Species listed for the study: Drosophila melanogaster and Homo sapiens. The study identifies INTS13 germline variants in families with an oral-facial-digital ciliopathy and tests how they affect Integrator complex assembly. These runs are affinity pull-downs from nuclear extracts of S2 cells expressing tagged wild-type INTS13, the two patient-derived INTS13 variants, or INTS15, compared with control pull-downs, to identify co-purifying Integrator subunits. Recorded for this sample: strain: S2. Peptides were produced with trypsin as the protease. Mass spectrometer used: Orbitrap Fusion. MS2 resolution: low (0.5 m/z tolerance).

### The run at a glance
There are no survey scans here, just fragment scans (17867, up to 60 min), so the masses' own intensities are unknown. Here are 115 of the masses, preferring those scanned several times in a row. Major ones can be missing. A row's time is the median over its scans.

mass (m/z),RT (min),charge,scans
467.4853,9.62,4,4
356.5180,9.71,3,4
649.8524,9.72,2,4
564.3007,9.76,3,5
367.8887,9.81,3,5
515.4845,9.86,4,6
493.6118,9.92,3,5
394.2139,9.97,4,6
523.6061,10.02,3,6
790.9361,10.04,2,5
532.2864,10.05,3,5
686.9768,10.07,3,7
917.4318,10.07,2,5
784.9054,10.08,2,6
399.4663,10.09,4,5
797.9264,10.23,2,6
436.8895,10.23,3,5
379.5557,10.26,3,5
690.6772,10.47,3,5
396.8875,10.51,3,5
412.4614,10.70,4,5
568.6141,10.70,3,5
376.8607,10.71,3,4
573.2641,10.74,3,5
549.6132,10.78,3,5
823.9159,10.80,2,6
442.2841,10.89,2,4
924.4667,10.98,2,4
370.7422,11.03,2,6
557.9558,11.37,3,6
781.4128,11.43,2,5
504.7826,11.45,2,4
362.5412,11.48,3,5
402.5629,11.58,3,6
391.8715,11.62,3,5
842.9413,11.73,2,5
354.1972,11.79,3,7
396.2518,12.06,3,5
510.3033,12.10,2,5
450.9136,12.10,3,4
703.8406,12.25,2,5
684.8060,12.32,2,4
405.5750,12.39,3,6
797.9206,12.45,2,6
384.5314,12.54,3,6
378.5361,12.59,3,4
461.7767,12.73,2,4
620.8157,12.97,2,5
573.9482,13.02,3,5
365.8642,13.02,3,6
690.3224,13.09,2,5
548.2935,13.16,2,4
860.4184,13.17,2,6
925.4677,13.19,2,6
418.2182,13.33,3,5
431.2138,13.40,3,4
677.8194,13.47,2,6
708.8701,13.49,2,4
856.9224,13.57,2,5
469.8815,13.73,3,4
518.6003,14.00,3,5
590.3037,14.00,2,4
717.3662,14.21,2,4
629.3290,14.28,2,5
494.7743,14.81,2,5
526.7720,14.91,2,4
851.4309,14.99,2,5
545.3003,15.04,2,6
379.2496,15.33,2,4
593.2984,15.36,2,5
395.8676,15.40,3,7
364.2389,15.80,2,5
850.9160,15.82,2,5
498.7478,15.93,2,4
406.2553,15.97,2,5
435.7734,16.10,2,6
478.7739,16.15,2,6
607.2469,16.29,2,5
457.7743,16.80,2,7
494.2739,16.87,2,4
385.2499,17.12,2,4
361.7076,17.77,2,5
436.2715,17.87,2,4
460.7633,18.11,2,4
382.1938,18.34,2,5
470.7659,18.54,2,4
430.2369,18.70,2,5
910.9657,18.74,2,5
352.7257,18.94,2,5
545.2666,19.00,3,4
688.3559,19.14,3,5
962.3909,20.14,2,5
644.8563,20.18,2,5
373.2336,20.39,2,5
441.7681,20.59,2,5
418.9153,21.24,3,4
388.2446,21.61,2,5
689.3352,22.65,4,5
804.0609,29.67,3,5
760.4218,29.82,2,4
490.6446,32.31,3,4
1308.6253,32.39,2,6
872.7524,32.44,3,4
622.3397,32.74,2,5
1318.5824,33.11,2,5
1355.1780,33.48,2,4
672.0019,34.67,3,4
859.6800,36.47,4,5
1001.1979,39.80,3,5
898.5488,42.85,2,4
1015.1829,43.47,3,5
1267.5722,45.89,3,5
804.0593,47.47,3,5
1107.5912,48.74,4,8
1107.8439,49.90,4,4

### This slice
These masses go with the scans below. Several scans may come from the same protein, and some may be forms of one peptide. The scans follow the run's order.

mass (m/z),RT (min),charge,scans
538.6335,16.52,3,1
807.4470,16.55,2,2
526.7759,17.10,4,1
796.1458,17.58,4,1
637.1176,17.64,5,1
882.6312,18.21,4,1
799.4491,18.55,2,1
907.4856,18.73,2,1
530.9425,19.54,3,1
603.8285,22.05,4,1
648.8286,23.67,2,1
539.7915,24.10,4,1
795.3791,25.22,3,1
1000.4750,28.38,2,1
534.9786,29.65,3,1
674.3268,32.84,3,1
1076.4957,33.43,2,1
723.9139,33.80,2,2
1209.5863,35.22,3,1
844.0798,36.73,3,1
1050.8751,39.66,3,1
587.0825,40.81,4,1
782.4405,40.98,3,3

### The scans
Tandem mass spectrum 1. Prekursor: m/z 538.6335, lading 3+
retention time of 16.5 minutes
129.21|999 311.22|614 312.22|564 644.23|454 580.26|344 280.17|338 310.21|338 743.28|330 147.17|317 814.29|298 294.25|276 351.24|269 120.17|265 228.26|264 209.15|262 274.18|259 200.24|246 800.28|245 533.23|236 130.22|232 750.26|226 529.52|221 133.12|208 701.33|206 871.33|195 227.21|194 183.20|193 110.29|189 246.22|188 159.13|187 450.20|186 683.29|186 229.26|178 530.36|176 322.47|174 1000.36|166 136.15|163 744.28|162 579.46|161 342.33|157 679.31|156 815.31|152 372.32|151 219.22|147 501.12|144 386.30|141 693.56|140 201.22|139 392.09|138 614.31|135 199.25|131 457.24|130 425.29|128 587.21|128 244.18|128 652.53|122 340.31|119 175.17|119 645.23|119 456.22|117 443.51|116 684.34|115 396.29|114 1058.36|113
Potential peptides:
  KVLC(+57.02)LSVAVGHVGM(+15.99)K, 0.99
Assigned peaks:
129.21: y1-H2O
147.17: y1
228.26: b2
294.25: y2 or y5²⁺
351.24: y3 or b6²⁺
372.32: y7²⁺
450.20: y4
457.24: y9²⁺
501.12: b4
587.21: y5
614.31: b5
644.23: y6
645.23: y6+i
683.29: b6-H2O
701.33: b6
743.28: y7 or y14²⁺
800.28: b7
814.29: y8
815.31: y8+i
871.33: b8
1000.36: y10

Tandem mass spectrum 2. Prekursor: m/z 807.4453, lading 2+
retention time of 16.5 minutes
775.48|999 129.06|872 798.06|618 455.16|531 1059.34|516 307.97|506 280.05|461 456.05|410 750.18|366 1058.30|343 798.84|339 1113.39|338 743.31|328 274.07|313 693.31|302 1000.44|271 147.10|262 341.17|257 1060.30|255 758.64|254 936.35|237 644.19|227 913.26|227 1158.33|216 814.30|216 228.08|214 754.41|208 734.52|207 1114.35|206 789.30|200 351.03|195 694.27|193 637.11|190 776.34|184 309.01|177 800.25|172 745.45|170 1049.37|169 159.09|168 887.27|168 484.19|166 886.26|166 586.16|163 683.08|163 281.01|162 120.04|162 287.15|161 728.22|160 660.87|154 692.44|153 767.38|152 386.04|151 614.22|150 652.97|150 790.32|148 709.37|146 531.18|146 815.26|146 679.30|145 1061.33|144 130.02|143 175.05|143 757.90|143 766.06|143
The same neutral mass as scan 1, in a different charge state and at about the same time. Recurring here: that scan's b2, b5, b7, y1, y6, y8 and y10.
Potential peptides:
  KVLC(+57.02)LSVAVGHVGM(+15.99)K, 0.99
Assigned peaks:
129.06: y1-H2O
147.10: y1
228.08: b2
341.17: b3
351.03: y3
484.19: b4-NH3
614.22: b5
644.19: y6
734.52: b14²⁺ or y14-H2O²⁺
743.31: y7
798.06: precursor-H2O²⁺
800.25: b7
814.30: y8
815.26: y8+i
913.26: y9
1000.44: y10
1113.39: y11
1114.35: y11+i

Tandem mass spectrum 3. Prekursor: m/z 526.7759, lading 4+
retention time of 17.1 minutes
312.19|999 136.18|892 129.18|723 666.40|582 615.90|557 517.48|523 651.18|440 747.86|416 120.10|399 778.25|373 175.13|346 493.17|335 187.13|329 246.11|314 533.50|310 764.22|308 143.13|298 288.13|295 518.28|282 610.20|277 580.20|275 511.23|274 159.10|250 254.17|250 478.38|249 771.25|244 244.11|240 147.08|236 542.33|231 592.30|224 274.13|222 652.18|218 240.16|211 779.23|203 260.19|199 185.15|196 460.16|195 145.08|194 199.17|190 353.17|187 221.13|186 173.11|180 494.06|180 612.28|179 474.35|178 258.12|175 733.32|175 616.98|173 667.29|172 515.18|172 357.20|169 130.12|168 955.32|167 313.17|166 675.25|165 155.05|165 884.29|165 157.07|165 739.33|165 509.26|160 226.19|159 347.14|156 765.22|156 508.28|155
Potential peptides:
  EKPGVVYTFQALSEKDHR, 0.99
Assigned peaks:
120.10: Imm-F
136.18: Imm-Y
157.07: y1-H2O or y2²⁺
175.13: y1
240.16: b2-H2O
258.12: b2
312.19: y2
478.38: y8²⁺
493.17: b5-H2O or y12-H2O³⁺
511.23: b5 or b9²⁺
542.33: y9²⁺
592.30: b6-H2O
610.20: b6
615.90: y10²⁺
666.40: y11²⁺
747.86: y12²⁺
771.25: y6
884.29: y7
955.32: y8

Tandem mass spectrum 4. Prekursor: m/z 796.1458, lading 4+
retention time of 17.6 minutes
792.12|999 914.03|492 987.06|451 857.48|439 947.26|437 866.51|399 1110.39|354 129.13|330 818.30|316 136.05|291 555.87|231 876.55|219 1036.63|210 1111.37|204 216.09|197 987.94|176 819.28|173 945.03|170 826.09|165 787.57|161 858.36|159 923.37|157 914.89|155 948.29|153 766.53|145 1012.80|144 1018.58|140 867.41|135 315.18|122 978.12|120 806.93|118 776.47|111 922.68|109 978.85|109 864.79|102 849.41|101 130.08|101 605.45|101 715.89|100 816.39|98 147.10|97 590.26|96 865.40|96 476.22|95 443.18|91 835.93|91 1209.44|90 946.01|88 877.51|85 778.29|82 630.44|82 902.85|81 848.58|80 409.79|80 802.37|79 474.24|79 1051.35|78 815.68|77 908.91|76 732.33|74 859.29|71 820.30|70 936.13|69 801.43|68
Potential peptides:
  KSQVFSTASDNQHTVTIQVYEGERPMTK, 0.99
Assigned peaks:
129.13: y1-H2O
136.05: Imm-Y
147.10: y1
216.09: b2
409.79: y7²⁺
443.18: b4
474.24: y8²⁺
476.22: y4
555.87: y9²⁺
590.26: b5
605.45: y10²⁺
630.44: y16³⁺
715.89: b13²⁺
766.53: b14²⁺
776.47: y13²⁺
778.29: b7
801.43: y7-NH3
806.93: b15-H2O²⁺
815.68: b15²⁺
818.30: y7
819.28: y7+i
826.09: y14²⁺
835.93: y22³⁺
849.41: b8
857.48: b16-H2O²⁺
864.79: y23³⁺
866.51: b16²⁺
876.55: y15²⁺
902.85: b24³⁺
914.03: y24³⁺ or b17-H2O²⁺
923.37: b17²⁺
945.03: y16²⁺
947.26: y8
948.29: y8+i
978.12: b18-H2O²⁺
987.06: b18²⁺
1018.58: y27³⁺
1036.63: b19²⁺
1051.35: b10
1110.39: y9
1111.37: y9+i
1209.44: y10

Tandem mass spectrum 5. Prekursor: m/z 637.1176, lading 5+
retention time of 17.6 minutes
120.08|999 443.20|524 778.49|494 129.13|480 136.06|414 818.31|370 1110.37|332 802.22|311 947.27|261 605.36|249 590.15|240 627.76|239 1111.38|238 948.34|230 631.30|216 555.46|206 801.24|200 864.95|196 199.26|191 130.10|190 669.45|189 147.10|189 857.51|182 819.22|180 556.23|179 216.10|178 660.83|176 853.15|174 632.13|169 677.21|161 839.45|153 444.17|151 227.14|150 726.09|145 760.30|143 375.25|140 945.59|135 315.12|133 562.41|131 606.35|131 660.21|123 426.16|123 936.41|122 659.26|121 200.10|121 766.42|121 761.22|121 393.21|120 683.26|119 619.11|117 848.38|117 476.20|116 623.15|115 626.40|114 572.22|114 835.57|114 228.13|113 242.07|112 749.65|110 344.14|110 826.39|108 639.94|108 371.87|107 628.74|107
The same neutral mass as scan 4, at another charge and at about the same time. The peaks in common include scan 4's b14²⁺, y1, y4, y7, y8, y9, y10²⁺ and y23³⁺.
Potential peptides:
  KSQVFSTASDNQHTVTIQVYEGERPMTK, 0.99
Assigned peaks:
120.08: Imm-F
129.13: y1-H2O
136.06: Imm-Y
147.10: y1
216.10: b2
344.14: b3
426.16: b4-NH3
443.20: b4
444.17: b4+i
476.20: y4
590.15: b5
605.36: y10²⁺
659.26: b6-H2O
669.45: y11²⁺
677.21: b6
760.30: b7-H2O
766.42: b14²⁺
778.49: y20³⁺ or b7
802.22: y21³⁺
818.31: y7
819.22: y7+i
857.51: b16-H2O²⁺
864.95: y23³⁺
936.41: b9
947.27: y8
1110.37: y9
1111.38: y9+i

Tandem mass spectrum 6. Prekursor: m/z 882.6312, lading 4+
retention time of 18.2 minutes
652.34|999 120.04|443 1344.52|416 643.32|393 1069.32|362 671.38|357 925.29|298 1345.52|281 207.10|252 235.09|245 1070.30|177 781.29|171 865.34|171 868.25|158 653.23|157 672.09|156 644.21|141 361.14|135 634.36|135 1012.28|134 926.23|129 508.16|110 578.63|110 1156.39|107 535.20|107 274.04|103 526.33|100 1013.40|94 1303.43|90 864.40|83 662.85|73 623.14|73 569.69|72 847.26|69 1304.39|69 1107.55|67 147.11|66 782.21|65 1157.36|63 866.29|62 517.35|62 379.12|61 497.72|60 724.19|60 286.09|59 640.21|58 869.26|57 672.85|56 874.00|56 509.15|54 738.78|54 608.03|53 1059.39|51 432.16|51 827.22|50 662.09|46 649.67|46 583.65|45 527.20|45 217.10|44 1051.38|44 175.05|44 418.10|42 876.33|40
Potential peptides:
  LYHLSVVDEEEPSTNNTSHEQEDDDPDQER, 0.90
Assigned peaks:
175.05: y1
274.04: y4²⁺
286.09: y2-H2O
432.16: y3
671.38: y17-H2O³⁺
738.78: y19³⁺
1107.55: y19²⁺

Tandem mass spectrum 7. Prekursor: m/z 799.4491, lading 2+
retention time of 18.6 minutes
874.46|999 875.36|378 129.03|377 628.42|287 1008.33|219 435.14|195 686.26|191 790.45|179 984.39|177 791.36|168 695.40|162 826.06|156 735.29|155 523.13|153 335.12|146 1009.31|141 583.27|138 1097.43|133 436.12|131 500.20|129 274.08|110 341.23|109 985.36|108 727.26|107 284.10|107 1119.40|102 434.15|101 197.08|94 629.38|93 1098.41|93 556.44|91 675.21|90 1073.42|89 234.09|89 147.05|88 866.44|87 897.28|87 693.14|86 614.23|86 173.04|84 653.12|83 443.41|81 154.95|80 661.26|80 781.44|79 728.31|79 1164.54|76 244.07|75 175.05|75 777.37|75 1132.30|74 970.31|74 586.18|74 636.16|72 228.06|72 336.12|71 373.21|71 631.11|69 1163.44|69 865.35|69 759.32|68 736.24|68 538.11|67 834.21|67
Against scan 2, the neutral mass is about 15.99 Da lighter. Shared peaks include that scan's b2, b3, b5 and y1. Shifted by that mass: that scan's y3 to 335.12, y6 to 628.42, y7 to 727.26, y9 to 897.28, y10 to 984.39.
Potential peptides:
  KVLC(+57.02)LSVAVGHVGMK, 0.99
Assigned peaks:
129.03: y1-H2O
147.05: y1
228.06: b2
335.12: y3
341.23: b3
434.15: y4
586.18: a5
614.23: b5
628.42: y6
629.38: y6+i
727.26: y7
735.29: y14²⁺
781.44: y8-NH3
790.45: precursor-H2O²⁺
897.28: y9
970.31: b9
984.39: y10
985.36: y10+i
1097.43: y11
1098.41: y11+i
1164.54: b11

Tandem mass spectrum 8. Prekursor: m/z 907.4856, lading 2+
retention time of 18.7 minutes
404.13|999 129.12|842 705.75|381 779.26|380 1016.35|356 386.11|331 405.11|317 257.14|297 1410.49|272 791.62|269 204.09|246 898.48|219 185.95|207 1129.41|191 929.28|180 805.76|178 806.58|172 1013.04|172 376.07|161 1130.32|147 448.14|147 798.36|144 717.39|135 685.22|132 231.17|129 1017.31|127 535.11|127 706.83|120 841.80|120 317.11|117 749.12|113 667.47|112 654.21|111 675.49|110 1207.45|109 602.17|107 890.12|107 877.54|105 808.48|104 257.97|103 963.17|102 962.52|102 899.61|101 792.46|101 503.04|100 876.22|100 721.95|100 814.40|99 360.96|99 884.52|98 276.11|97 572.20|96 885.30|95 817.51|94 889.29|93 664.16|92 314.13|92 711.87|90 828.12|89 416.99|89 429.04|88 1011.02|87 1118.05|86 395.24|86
Potential peptides:
  AGKFPALLSHQESMIGK, 0.99
Assigned peaks:
129.12: b2 or y1-H2O
185.95: y2-H2O
204.09: y2
257.14: b3
317.11: y3
376.07: a4
386.11: b4-H2O
404.13: b4
405.11: b4+i
448.14: y4
535.11: y5
572.20: b6
664.16: y6
685.22: b7
705.75: y13²⁺
779.26: y14²⁺
798.36: b8
898.48: precursor-H2O²⁺
929.28: y8
1016.35: y9
1017.31: y9+i
1129.41: y10
1130.32: y10+i
1410.49: y13

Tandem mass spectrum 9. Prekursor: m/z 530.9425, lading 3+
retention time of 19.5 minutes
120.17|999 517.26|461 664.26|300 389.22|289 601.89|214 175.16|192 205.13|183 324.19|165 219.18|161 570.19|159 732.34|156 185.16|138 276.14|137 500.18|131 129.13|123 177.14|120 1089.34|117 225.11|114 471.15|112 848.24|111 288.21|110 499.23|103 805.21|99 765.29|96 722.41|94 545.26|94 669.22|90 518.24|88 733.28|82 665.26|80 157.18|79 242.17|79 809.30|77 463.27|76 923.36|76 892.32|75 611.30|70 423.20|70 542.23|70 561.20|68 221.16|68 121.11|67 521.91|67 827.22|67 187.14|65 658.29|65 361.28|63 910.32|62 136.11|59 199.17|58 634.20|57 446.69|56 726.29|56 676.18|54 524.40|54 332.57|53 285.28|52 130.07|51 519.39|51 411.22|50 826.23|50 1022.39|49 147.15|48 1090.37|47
Potential peptides:
  FGAIIGNIEDEREK, 0.99
Assigned peaks:
120.17: Imm-F
129.13: y1-H2O
147.15: y1
177.14: a2
187.14: b2-H2O
205.13: b2
276.14: y2 or b3
389.22: b4
545.26: y9²⁺
561.20: y4
601.89: y10²⁺
676.18: y5
722.41: y13²⁺

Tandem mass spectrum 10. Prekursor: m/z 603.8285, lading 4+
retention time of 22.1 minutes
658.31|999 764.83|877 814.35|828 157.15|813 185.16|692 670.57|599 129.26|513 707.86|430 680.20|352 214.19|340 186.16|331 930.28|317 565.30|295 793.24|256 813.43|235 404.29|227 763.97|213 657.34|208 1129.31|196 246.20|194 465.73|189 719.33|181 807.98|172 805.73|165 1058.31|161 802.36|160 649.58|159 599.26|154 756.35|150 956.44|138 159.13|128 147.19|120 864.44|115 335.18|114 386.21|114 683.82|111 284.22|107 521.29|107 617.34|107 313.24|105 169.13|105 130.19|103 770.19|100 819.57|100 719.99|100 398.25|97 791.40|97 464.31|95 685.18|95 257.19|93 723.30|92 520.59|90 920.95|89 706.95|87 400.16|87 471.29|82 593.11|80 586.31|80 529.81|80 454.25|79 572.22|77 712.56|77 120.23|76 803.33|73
Relative to scan 8, this peptide measures about 598.33 Da heavier. Recurring here: scan 8's b3, b4 and b6. Moved by the same mass: scan 8's y2 to 802.36 (y7 here).
Potential peptides:
  AGKFPALLSHQESMIGKIEEVK, 0.99
Assigned peaks:
120.23: Imm-F
129.26: b2 or b3²⁺
147.19: y1
246.20: y2
257.19: b3
386.21: b4-H2O
404.29: b4
572.22: b6
617.34: y5
670.57: y18³⁺
680.20: b19³⁺
683.82: b13²⁺
723.30: b20³⁺
764.83: y13²⁺
802.36: y7
803.33: y7+i
807.98: y14²⁺
864.44: y15²⁺
920.95: y16²⁺
956.44: y17²⁺

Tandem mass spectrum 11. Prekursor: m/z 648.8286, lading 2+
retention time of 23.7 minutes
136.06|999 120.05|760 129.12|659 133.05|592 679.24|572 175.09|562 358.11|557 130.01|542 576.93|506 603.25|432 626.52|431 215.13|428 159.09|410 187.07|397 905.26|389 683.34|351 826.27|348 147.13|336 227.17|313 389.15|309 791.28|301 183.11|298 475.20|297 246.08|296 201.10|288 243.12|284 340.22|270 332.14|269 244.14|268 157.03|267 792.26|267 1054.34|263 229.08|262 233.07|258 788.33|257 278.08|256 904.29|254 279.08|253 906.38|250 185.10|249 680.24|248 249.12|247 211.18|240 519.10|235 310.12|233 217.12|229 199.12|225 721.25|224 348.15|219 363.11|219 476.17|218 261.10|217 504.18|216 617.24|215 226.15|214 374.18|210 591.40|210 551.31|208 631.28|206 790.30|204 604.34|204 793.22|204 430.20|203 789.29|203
Potential peptides:
  LEDLFPYASNK, 0.99
Assigned peaks:
120.05: Imm-F
129.12: y1-H2O
136.06: Imm-Y
147.13: y1
215.13: a2
243.12: b2
261.10: y2
340.22: b3-H2O or y6²⁺
348.15: y3
358.11: b3
679.24: y6
680.24: y6+i
826.27: y7
1054.34: y9

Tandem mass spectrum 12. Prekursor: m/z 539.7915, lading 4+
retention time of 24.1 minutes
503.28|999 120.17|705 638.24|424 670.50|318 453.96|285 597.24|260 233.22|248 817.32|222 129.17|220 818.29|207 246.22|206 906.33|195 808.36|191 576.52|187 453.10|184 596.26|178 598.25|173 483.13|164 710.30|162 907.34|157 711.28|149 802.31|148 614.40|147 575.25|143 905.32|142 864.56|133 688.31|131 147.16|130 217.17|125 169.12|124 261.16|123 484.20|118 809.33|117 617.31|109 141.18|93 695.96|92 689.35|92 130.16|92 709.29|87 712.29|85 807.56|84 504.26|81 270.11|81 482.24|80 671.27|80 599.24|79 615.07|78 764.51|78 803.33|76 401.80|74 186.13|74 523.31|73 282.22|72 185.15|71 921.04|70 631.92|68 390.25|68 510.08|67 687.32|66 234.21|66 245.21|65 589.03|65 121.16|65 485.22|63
Compared with scan 10, this peptide measures about 256.15 Da lighter. Recurring here: that scan's y2, y5, y7, y13²⁺, y14²⁺, y15²⁺, y16²⁺ and y18³⁺.
Potential peptides:
  FPALLSHQESMIGKIEEVK, 0.99
Assigned peaks:
120.17: Imm-F
129.17: y1-H2O
147.16: y1
217.17: a2
245.21: b2
246.22: y2
401.80: y7²⁺
503.28: b9-H2O²⁺
510.08: y13³⁺
617.31: y5
638.24: y17³⁺
670.50: y18³⁺
695.96: y12²⁺
764.51: y13²⁺
802.31: y7
803.33: y7+i
808.36: y14²⁺
864.56: y15²⁺
921.04: y16²⁺

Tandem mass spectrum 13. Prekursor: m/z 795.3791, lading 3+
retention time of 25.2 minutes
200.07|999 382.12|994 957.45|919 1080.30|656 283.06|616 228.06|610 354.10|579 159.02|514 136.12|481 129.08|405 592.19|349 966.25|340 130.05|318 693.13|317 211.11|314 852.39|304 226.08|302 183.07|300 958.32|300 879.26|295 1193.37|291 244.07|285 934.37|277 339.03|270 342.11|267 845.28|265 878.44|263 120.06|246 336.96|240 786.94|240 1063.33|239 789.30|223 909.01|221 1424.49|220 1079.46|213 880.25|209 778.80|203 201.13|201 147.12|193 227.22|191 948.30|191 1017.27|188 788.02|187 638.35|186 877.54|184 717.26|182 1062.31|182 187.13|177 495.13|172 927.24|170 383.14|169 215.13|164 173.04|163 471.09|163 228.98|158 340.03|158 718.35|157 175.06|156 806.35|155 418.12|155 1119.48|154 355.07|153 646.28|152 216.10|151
Potential peptides:
  NLNEPLMTYQYHSDFIEAAK, 0.99
Assigned peaks:
120.06: Imm-F
129.08: y1-H2O
136.12: Imm-Y
147.12: y1
200.07: a2 or y2-H2O
211.11: b2-NH3
228.06: b2
342.11: b3
418.12: y4
471.09: b4
786.94: y13²⁺
852.39: y14²⁺
909.01: y15²⁺
927.24: b15²⁺
957.45: y16²⁺
1017.27: y9
1079.46: y18²⁺
1119.48: b19²⁺

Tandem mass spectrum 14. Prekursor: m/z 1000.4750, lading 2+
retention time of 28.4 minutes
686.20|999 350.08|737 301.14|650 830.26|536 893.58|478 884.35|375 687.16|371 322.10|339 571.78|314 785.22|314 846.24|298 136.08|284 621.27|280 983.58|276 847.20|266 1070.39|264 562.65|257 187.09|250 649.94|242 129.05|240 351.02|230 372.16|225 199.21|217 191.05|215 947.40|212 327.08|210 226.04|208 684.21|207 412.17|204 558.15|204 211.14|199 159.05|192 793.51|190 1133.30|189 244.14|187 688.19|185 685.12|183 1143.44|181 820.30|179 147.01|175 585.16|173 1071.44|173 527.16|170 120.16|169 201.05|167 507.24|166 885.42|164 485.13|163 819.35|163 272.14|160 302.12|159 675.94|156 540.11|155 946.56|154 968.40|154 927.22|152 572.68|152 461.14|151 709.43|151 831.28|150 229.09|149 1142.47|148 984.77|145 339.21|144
Potential peptides:
  YWISAMDGTEPTYLAPGK, 0.80
Assigned peaks:
129.05: y1-H2O
147.01: y1
159.05: Imm-W
187.09: y2-NH3
301.14: y3
322.10: a2
350.08: b2
351.02: b2+i
372.16: y4
485.13: y5
621.27: b5

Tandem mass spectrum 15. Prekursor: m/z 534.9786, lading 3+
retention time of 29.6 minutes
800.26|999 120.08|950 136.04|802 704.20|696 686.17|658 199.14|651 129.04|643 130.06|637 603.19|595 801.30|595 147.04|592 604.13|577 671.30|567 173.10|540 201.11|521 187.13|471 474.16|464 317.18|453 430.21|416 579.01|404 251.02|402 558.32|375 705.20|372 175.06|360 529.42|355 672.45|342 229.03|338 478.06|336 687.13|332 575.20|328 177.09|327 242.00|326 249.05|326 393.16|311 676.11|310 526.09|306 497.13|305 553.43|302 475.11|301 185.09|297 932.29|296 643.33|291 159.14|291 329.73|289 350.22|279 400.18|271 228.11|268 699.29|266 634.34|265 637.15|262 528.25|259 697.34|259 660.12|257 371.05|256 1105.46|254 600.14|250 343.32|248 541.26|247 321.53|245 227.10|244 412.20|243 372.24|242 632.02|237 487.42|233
Potential peptides:
  RGFLETVELQIGLK, 0.99
Assigned peaks:
120.08: Imm-F
129.04: a1 or y1-H2O
147.04: y1
159.14: y3²⁺
317.18: y3
412.20: y4-H2O
430.21: y4
474.16: b4
541.26: y5-NH3
558.32: y5
603.19: b5
671.30: y6
704.20: b6
705.20: b6+i
800.26: y7
801.30: y7+i
932.29: b8

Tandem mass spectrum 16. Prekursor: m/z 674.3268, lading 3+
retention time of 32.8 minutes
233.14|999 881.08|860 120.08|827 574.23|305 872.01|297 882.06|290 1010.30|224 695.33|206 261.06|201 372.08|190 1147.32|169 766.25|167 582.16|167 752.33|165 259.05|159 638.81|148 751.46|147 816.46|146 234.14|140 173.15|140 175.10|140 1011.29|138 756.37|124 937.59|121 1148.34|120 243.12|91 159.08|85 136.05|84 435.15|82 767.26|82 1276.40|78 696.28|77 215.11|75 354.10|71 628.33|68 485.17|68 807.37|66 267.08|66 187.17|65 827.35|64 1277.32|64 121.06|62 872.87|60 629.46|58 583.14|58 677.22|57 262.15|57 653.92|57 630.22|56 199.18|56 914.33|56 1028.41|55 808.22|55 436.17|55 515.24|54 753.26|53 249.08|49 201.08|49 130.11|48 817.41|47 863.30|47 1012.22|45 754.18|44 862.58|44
Potential peptides:
  FIEELIEHEDALFMER, 0.99
Assigned peaks:
120.08: Imm-F
175.10: y1
233.14: a2
243.12: b2-H2O
261.06: b2
372.08: b3-H2O
435.15: y3
574.23: y9²⁺
582.16: y4
583.14: y4+i
628.33: b10²⁺
638.81: y10²⁺
677.22: y5-H2O
695.33: y5 or y11²⁺
752.33: y12²⁺
766.25: y6
767.26: y6+i
807.37: y13-H2O²⁺
816.46: y13²⁺
863.30: y7-H2O
872.01: y14-H2O²⁺
881.08: y14²⁺ or y7
937.59: y15²⁺
1010.30: y8
1147.32: y9
1148.34: y9+i
1276.40: y10
1277.32: y10+i

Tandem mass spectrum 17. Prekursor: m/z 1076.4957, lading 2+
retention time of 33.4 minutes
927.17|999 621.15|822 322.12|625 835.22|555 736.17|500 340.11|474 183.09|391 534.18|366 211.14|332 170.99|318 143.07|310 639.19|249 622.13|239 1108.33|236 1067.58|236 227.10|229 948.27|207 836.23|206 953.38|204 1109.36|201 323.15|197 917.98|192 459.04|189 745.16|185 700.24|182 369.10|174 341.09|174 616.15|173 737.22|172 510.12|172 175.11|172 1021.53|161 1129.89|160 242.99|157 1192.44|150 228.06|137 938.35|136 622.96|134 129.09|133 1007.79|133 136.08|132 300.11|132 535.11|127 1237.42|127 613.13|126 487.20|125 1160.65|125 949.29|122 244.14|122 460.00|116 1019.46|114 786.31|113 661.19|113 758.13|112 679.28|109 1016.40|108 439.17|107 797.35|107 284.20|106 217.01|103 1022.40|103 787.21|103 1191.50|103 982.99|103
Potential peptides:
  GLEPLEFEEC(+57.02)IVDSPDFR, 0.99
Assigned peaks:
143.07: a2
170.99: b2
175.11: y1
300.11: b3
322.12: y2
369.10: a4
510.12: b5
534.18: y4
535.11: y4+i
621.15: y5
622.13: y5+i
639.19: b6
736.17: y6
737.22: y6+i
786.31: b7
835.22: y7
836.23: y7+i
927.17: y15²⁺
948.27: y8
949.29: y8+i
1016.40: a9
1067.58: precursor-H2O²⁺
1108.33: y9
1109.36: y9+i
1237.42: y10

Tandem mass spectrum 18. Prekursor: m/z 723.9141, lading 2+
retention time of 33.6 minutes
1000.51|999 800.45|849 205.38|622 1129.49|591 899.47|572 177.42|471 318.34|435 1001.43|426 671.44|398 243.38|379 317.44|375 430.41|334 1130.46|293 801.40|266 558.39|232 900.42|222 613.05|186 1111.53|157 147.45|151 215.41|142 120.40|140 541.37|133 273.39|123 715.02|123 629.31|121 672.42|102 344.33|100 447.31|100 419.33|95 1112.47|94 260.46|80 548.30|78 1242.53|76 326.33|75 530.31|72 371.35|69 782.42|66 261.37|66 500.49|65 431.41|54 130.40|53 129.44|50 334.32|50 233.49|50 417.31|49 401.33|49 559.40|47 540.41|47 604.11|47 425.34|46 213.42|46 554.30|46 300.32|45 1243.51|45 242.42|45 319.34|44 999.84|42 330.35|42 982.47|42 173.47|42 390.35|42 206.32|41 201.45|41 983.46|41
Compared with scan 15, this peptide measures about 156.10 Da lighter. Shared peaks include that scan's y3, y4, y5, y6 and y7. Moved by the same mass: scan 15's b4 to 318.34 (b3 here), b5 to 447.31 (b4 here), b6 to 548.30 (b5 here).
Potential peptides:
  GFLETVELQIGLK, 0.99
Assigned peaks:
205.38: b2
260.46: y2
317.44: y3
318.34: b3
419.33: a4
430.41: y4
431.41: y4+i
447.31: b4
530.31: b5-H2O
540.41: y5-H2O
541.37: y5-NH3
548.30: b5
558.39: y5
559.40: y5+i
613.05: y11-H2O²⁺
629.31: b6-H2O
671.44: y6
672.42: y6+i
715.02: precursor-H2O²⁺
782.42: y7-H2O
800.45: y7
801.40: y7+i
899.47: y8
900.42: y8+i
982.47: y9-H2O
1000.51: y9
1001.43: y9+i
1111.53: y10-H2O
1112.47: y10-H2O+i
1129.49: y10
1130.46: y10+i

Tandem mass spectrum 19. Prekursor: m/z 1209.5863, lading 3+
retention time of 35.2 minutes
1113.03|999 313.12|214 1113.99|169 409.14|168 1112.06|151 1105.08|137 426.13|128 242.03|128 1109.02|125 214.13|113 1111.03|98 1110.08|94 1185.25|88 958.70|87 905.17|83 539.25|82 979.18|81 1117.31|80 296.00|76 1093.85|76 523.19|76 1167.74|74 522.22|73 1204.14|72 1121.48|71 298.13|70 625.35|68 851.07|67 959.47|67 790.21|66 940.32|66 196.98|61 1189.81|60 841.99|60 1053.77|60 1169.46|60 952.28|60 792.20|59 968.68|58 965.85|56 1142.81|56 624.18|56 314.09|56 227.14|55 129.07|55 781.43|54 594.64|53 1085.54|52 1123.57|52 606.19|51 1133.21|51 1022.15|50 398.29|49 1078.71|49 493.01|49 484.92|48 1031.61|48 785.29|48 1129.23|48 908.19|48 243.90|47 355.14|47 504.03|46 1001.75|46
Potential peptides:
  QLAILLNDFNFEC(+57.02)IGTAQTDDENVIC(+57.02)ESLKR, 0.90
Assigned peaks:
214.13: a2
242.03: b2
313.12: b3
409.14: b4-NH3
426.13: b4
522.22: b5-NH3
539.25: b5
624.18: y10²⁺
1105.08: y19²⁺
1169.46: y20²⁺

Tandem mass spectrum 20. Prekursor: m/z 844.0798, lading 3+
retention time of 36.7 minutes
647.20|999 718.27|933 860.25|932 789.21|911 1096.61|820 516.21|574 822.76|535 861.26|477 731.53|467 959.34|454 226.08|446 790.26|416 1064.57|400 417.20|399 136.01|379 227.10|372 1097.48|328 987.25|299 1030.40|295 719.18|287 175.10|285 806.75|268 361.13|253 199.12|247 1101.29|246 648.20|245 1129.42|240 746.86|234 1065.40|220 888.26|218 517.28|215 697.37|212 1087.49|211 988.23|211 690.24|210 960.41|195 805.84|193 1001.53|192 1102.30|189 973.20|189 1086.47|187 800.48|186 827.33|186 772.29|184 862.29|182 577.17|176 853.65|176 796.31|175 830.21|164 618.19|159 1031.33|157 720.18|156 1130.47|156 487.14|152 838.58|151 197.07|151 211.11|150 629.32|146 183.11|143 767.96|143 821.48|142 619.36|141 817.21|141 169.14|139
Potential peptides:
  LPQPNFQMLDM(+15.99)VIC(+57.02)HLTDVSR, 0.80
  LPQPNFQM(+15.99)LDMVIC(+57.02)HLTDVSR, 0.10
Assigned peaks for the leading candidate:
175.10: y1
183.11: a2
211.11: b2
361.13: y3
577.17: y5
690.24: y6
697.37: b6
731.53: y12²⁺ or y18³⁺
772.29: b13²⁺
827.33: y7
853.65: y14²⁺
987.25: y8
988.23: y8+i
1096.61: y18²⁺

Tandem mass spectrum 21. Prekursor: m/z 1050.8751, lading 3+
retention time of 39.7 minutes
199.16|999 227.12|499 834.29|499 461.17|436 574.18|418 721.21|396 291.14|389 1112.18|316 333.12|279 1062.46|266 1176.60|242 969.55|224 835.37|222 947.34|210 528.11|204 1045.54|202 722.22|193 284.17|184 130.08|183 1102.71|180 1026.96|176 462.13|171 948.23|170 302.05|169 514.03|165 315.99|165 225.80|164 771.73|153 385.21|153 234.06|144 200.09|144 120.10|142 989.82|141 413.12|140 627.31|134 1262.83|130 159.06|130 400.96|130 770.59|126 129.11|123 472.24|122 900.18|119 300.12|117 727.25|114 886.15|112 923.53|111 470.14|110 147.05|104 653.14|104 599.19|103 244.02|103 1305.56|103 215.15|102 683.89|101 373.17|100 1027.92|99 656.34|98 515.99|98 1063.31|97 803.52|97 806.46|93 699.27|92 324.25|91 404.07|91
Potential peptides:
  LLGEDVATEVADKFDLEENDLLFLGIGSK, 0.99
Assigned peaks:
120.10: Imm-F
147.05: y1
199.16: a2
227.12: b2
234.06: y2
284.17: b3
291.14: y3
404.07: y4
413.12: b4
461.17: y5
462.13: y5+i
528.11: b5
574.18: y6
599.19: a6
627.31: b6
721.21: y7
722.22: y7+i
834.29: y8
835.37: y8+i
923.53: b17²⁺
947.34: y9
969.55: y17²⁺
1026.96: y18²⁺
1062.46: y10 or y19²⁺
1102.71: b20²⁺
1112.18: y20²⁺
1176.60: y11 or y21²⁺
1262.83: y23²⁺
1305.56: y12

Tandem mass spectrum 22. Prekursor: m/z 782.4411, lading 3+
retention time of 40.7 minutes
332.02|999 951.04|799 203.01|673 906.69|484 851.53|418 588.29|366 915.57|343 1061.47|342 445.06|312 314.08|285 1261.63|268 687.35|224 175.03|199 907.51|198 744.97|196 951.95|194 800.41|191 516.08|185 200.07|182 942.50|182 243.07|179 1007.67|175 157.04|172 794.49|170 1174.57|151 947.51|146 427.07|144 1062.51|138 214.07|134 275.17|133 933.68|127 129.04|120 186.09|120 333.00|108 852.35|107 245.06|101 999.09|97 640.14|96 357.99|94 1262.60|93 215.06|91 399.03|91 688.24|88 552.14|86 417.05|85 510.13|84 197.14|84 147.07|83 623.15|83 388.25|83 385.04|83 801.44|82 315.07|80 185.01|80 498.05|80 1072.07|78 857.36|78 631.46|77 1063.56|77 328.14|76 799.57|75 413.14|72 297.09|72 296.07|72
Potential peptides:
  SDELAQNVNLSINFLVSLLKK, 0.99
Assigned peaks:
147.07: y1
175.03: a2
185.01: b2-H2O
203.01: b2
275.17: y2
332.02: b3
388.25: y3
417.05: a4
427.07: b4-H2O
445.06: b4
498.05: b5-H2O
516.08: b5
588.29: y5
631.46: y11²⁺
687.35: y6
688.24: y6+i
744.97: y13²⁺
794.49: y14²⁺
800.41: y7
801.44: y7+i
851.53: y15²⁺
857.36: b8
915.57: y16²⁺
947.51: y8
951.04: y17²⁺
1007.67: y18²⁺
1061.47: y9
1062.51: y9+i
1072.07: y19²⁺
1174.57: y10
1261.63: y11
1262.60: y11+i

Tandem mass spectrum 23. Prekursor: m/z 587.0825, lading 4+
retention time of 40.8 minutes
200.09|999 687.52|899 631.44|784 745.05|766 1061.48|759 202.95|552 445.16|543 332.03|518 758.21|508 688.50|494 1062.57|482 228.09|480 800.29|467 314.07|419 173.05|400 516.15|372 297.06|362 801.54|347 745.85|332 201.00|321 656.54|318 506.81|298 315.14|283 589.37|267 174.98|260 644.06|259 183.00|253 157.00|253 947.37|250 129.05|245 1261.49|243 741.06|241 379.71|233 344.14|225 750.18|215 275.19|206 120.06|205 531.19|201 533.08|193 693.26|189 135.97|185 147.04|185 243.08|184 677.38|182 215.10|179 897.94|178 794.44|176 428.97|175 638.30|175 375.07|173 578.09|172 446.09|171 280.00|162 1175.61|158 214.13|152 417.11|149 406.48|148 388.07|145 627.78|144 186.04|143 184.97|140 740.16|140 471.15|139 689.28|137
Same neutral mass as scan 22, in a different charge state and at about the same time. Shared peaks include that scan's y2, y3, y6, y7, y9, y11²⁺, y13²⁺ and y14²⁺.
Potential peptides:
  SDELAQNVNLSINFLVSLLKK, 0.99
Assigned peaks:
120.06: Imm-F
129.05: y1-H2O
147.04: y1
174.98: a2
184.97: b2-H2O
202.95: b2
275.19: y2
332.03: b3
344.14: y6²⁺
379.71: b7²⁺
388.07: y3
417.11: a4
445.16: b4
446.09: b4+i
516.15: b5
631.44: y11²⁺
644.06: b6
687.52: y6
688.50: y6+i
740.16: b7-H2O
745.05: y13²⁺
758.21: b7
794.44: y14²⁺
800.29: y7
1061.48: y9
1062.57: y9+i

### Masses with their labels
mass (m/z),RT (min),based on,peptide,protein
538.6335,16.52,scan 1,KVLC(+57.02)LSVAVGHVGM(+15.99)K,RpL10Ab
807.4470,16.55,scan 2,KVLC(+57.02)LSVAVGHVGM(+15.99)K,RpL10Ab
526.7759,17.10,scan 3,EKPGVVYTFQALSEKDHR,Graf
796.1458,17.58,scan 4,KSQVFSTASDNQHTVTIQVYEGERPMTK,Hsc70-3
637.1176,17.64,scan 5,KSQVFSTASDNQHTVTIQVYEGERPMTK,Hsc70-3
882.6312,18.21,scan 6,LYHLSVVDEEEPSTNNTSHEQEDDDPDQER,AspRS-m
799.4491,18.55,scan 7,KVLC(+57.02)LSVAVGHVGMK,RpL10Ab
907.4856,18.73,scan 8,AGKFPALLSHQESMIGK,RpL10Ab
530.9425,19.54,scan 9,FGAIIGNIEDEREK,Graf
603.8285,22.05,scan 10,AGKFPALLSHQESMIGKIEEVK,RpL10Ab
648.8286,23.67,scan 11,LEDLFPYASNK,Jasper
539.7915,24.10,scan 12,FPALLSHQESMIGKIEEVK,RpL10Ab
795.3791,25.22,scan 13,NLNEPLMTYQYHSDFIEAAK,Graf
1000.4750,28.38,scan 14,YWISAMDGTEPTYLAPGK (uncertain),"Graf, if the peptide is right"
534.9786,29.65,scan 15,RGFLETVELQIGLK,RpL10Ab
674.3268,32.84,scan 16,FIEELIEHEDALFMER,Jasper
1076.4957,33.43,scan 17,GLEPLEFEEC(+57.02)IVDSPDFR,Graf
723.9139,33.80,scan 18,GFLETVELQIGLK,RpL10Ab
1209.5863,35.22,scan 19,QLAILLNDFNFEC(+57.02)IGTAQTDDENVIC(+57.02)ESLKR,Graf
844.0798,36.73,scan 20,LPQPNFQMLDM(+15.99)VIC(+57.02)HLTDVSR (site uncertain),Graf
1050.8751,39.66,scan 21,LLGEDVATEVADKFDLEENDLLFLGIGSK,AspRS-m
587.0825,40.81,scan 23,SDELAQNVNLSINFLVSLLKK,RpL10Ab
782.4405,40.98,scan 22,SDELAQNVNLSINFLVSLLKK,RpL10Ab

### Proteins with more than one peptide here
- Scans 1, 2, 7, 8, 10, 12, 15, 18, 22 and 23: 7 peptides of Large ribosomal subunit protein uL1 (RpL10Ab, Q9VTP4). These scans cover residues 26-39, 131-152 and 161-196 of its 217 residues.
- Scans 3, 9, 13, 17, 19 and 20: 6 peptides of Rho GTPase-activating protein Graf (Graf, X2JDY8). These scans cover residues 10-27, 67-111, 360-377, 480-499 and 517-537 of its 1025 residues. Scan 14 may belong here too.
- Scans 6 and 21: 2 peptides of Aspartyl-tRNA synthetase, mitochondrial, isoform D (AspRS-m, M9PDL2). These scans cover residues 824-852 and 1036-1065 of its 1139 residues.
- Scans 11 and 16: 2 peptides of JIL-1 anchoring and stabilizing protein, isoform A (Jasper, Q9VAA9). These scans cover residues 54-64 and 306-321 of its 475 residues.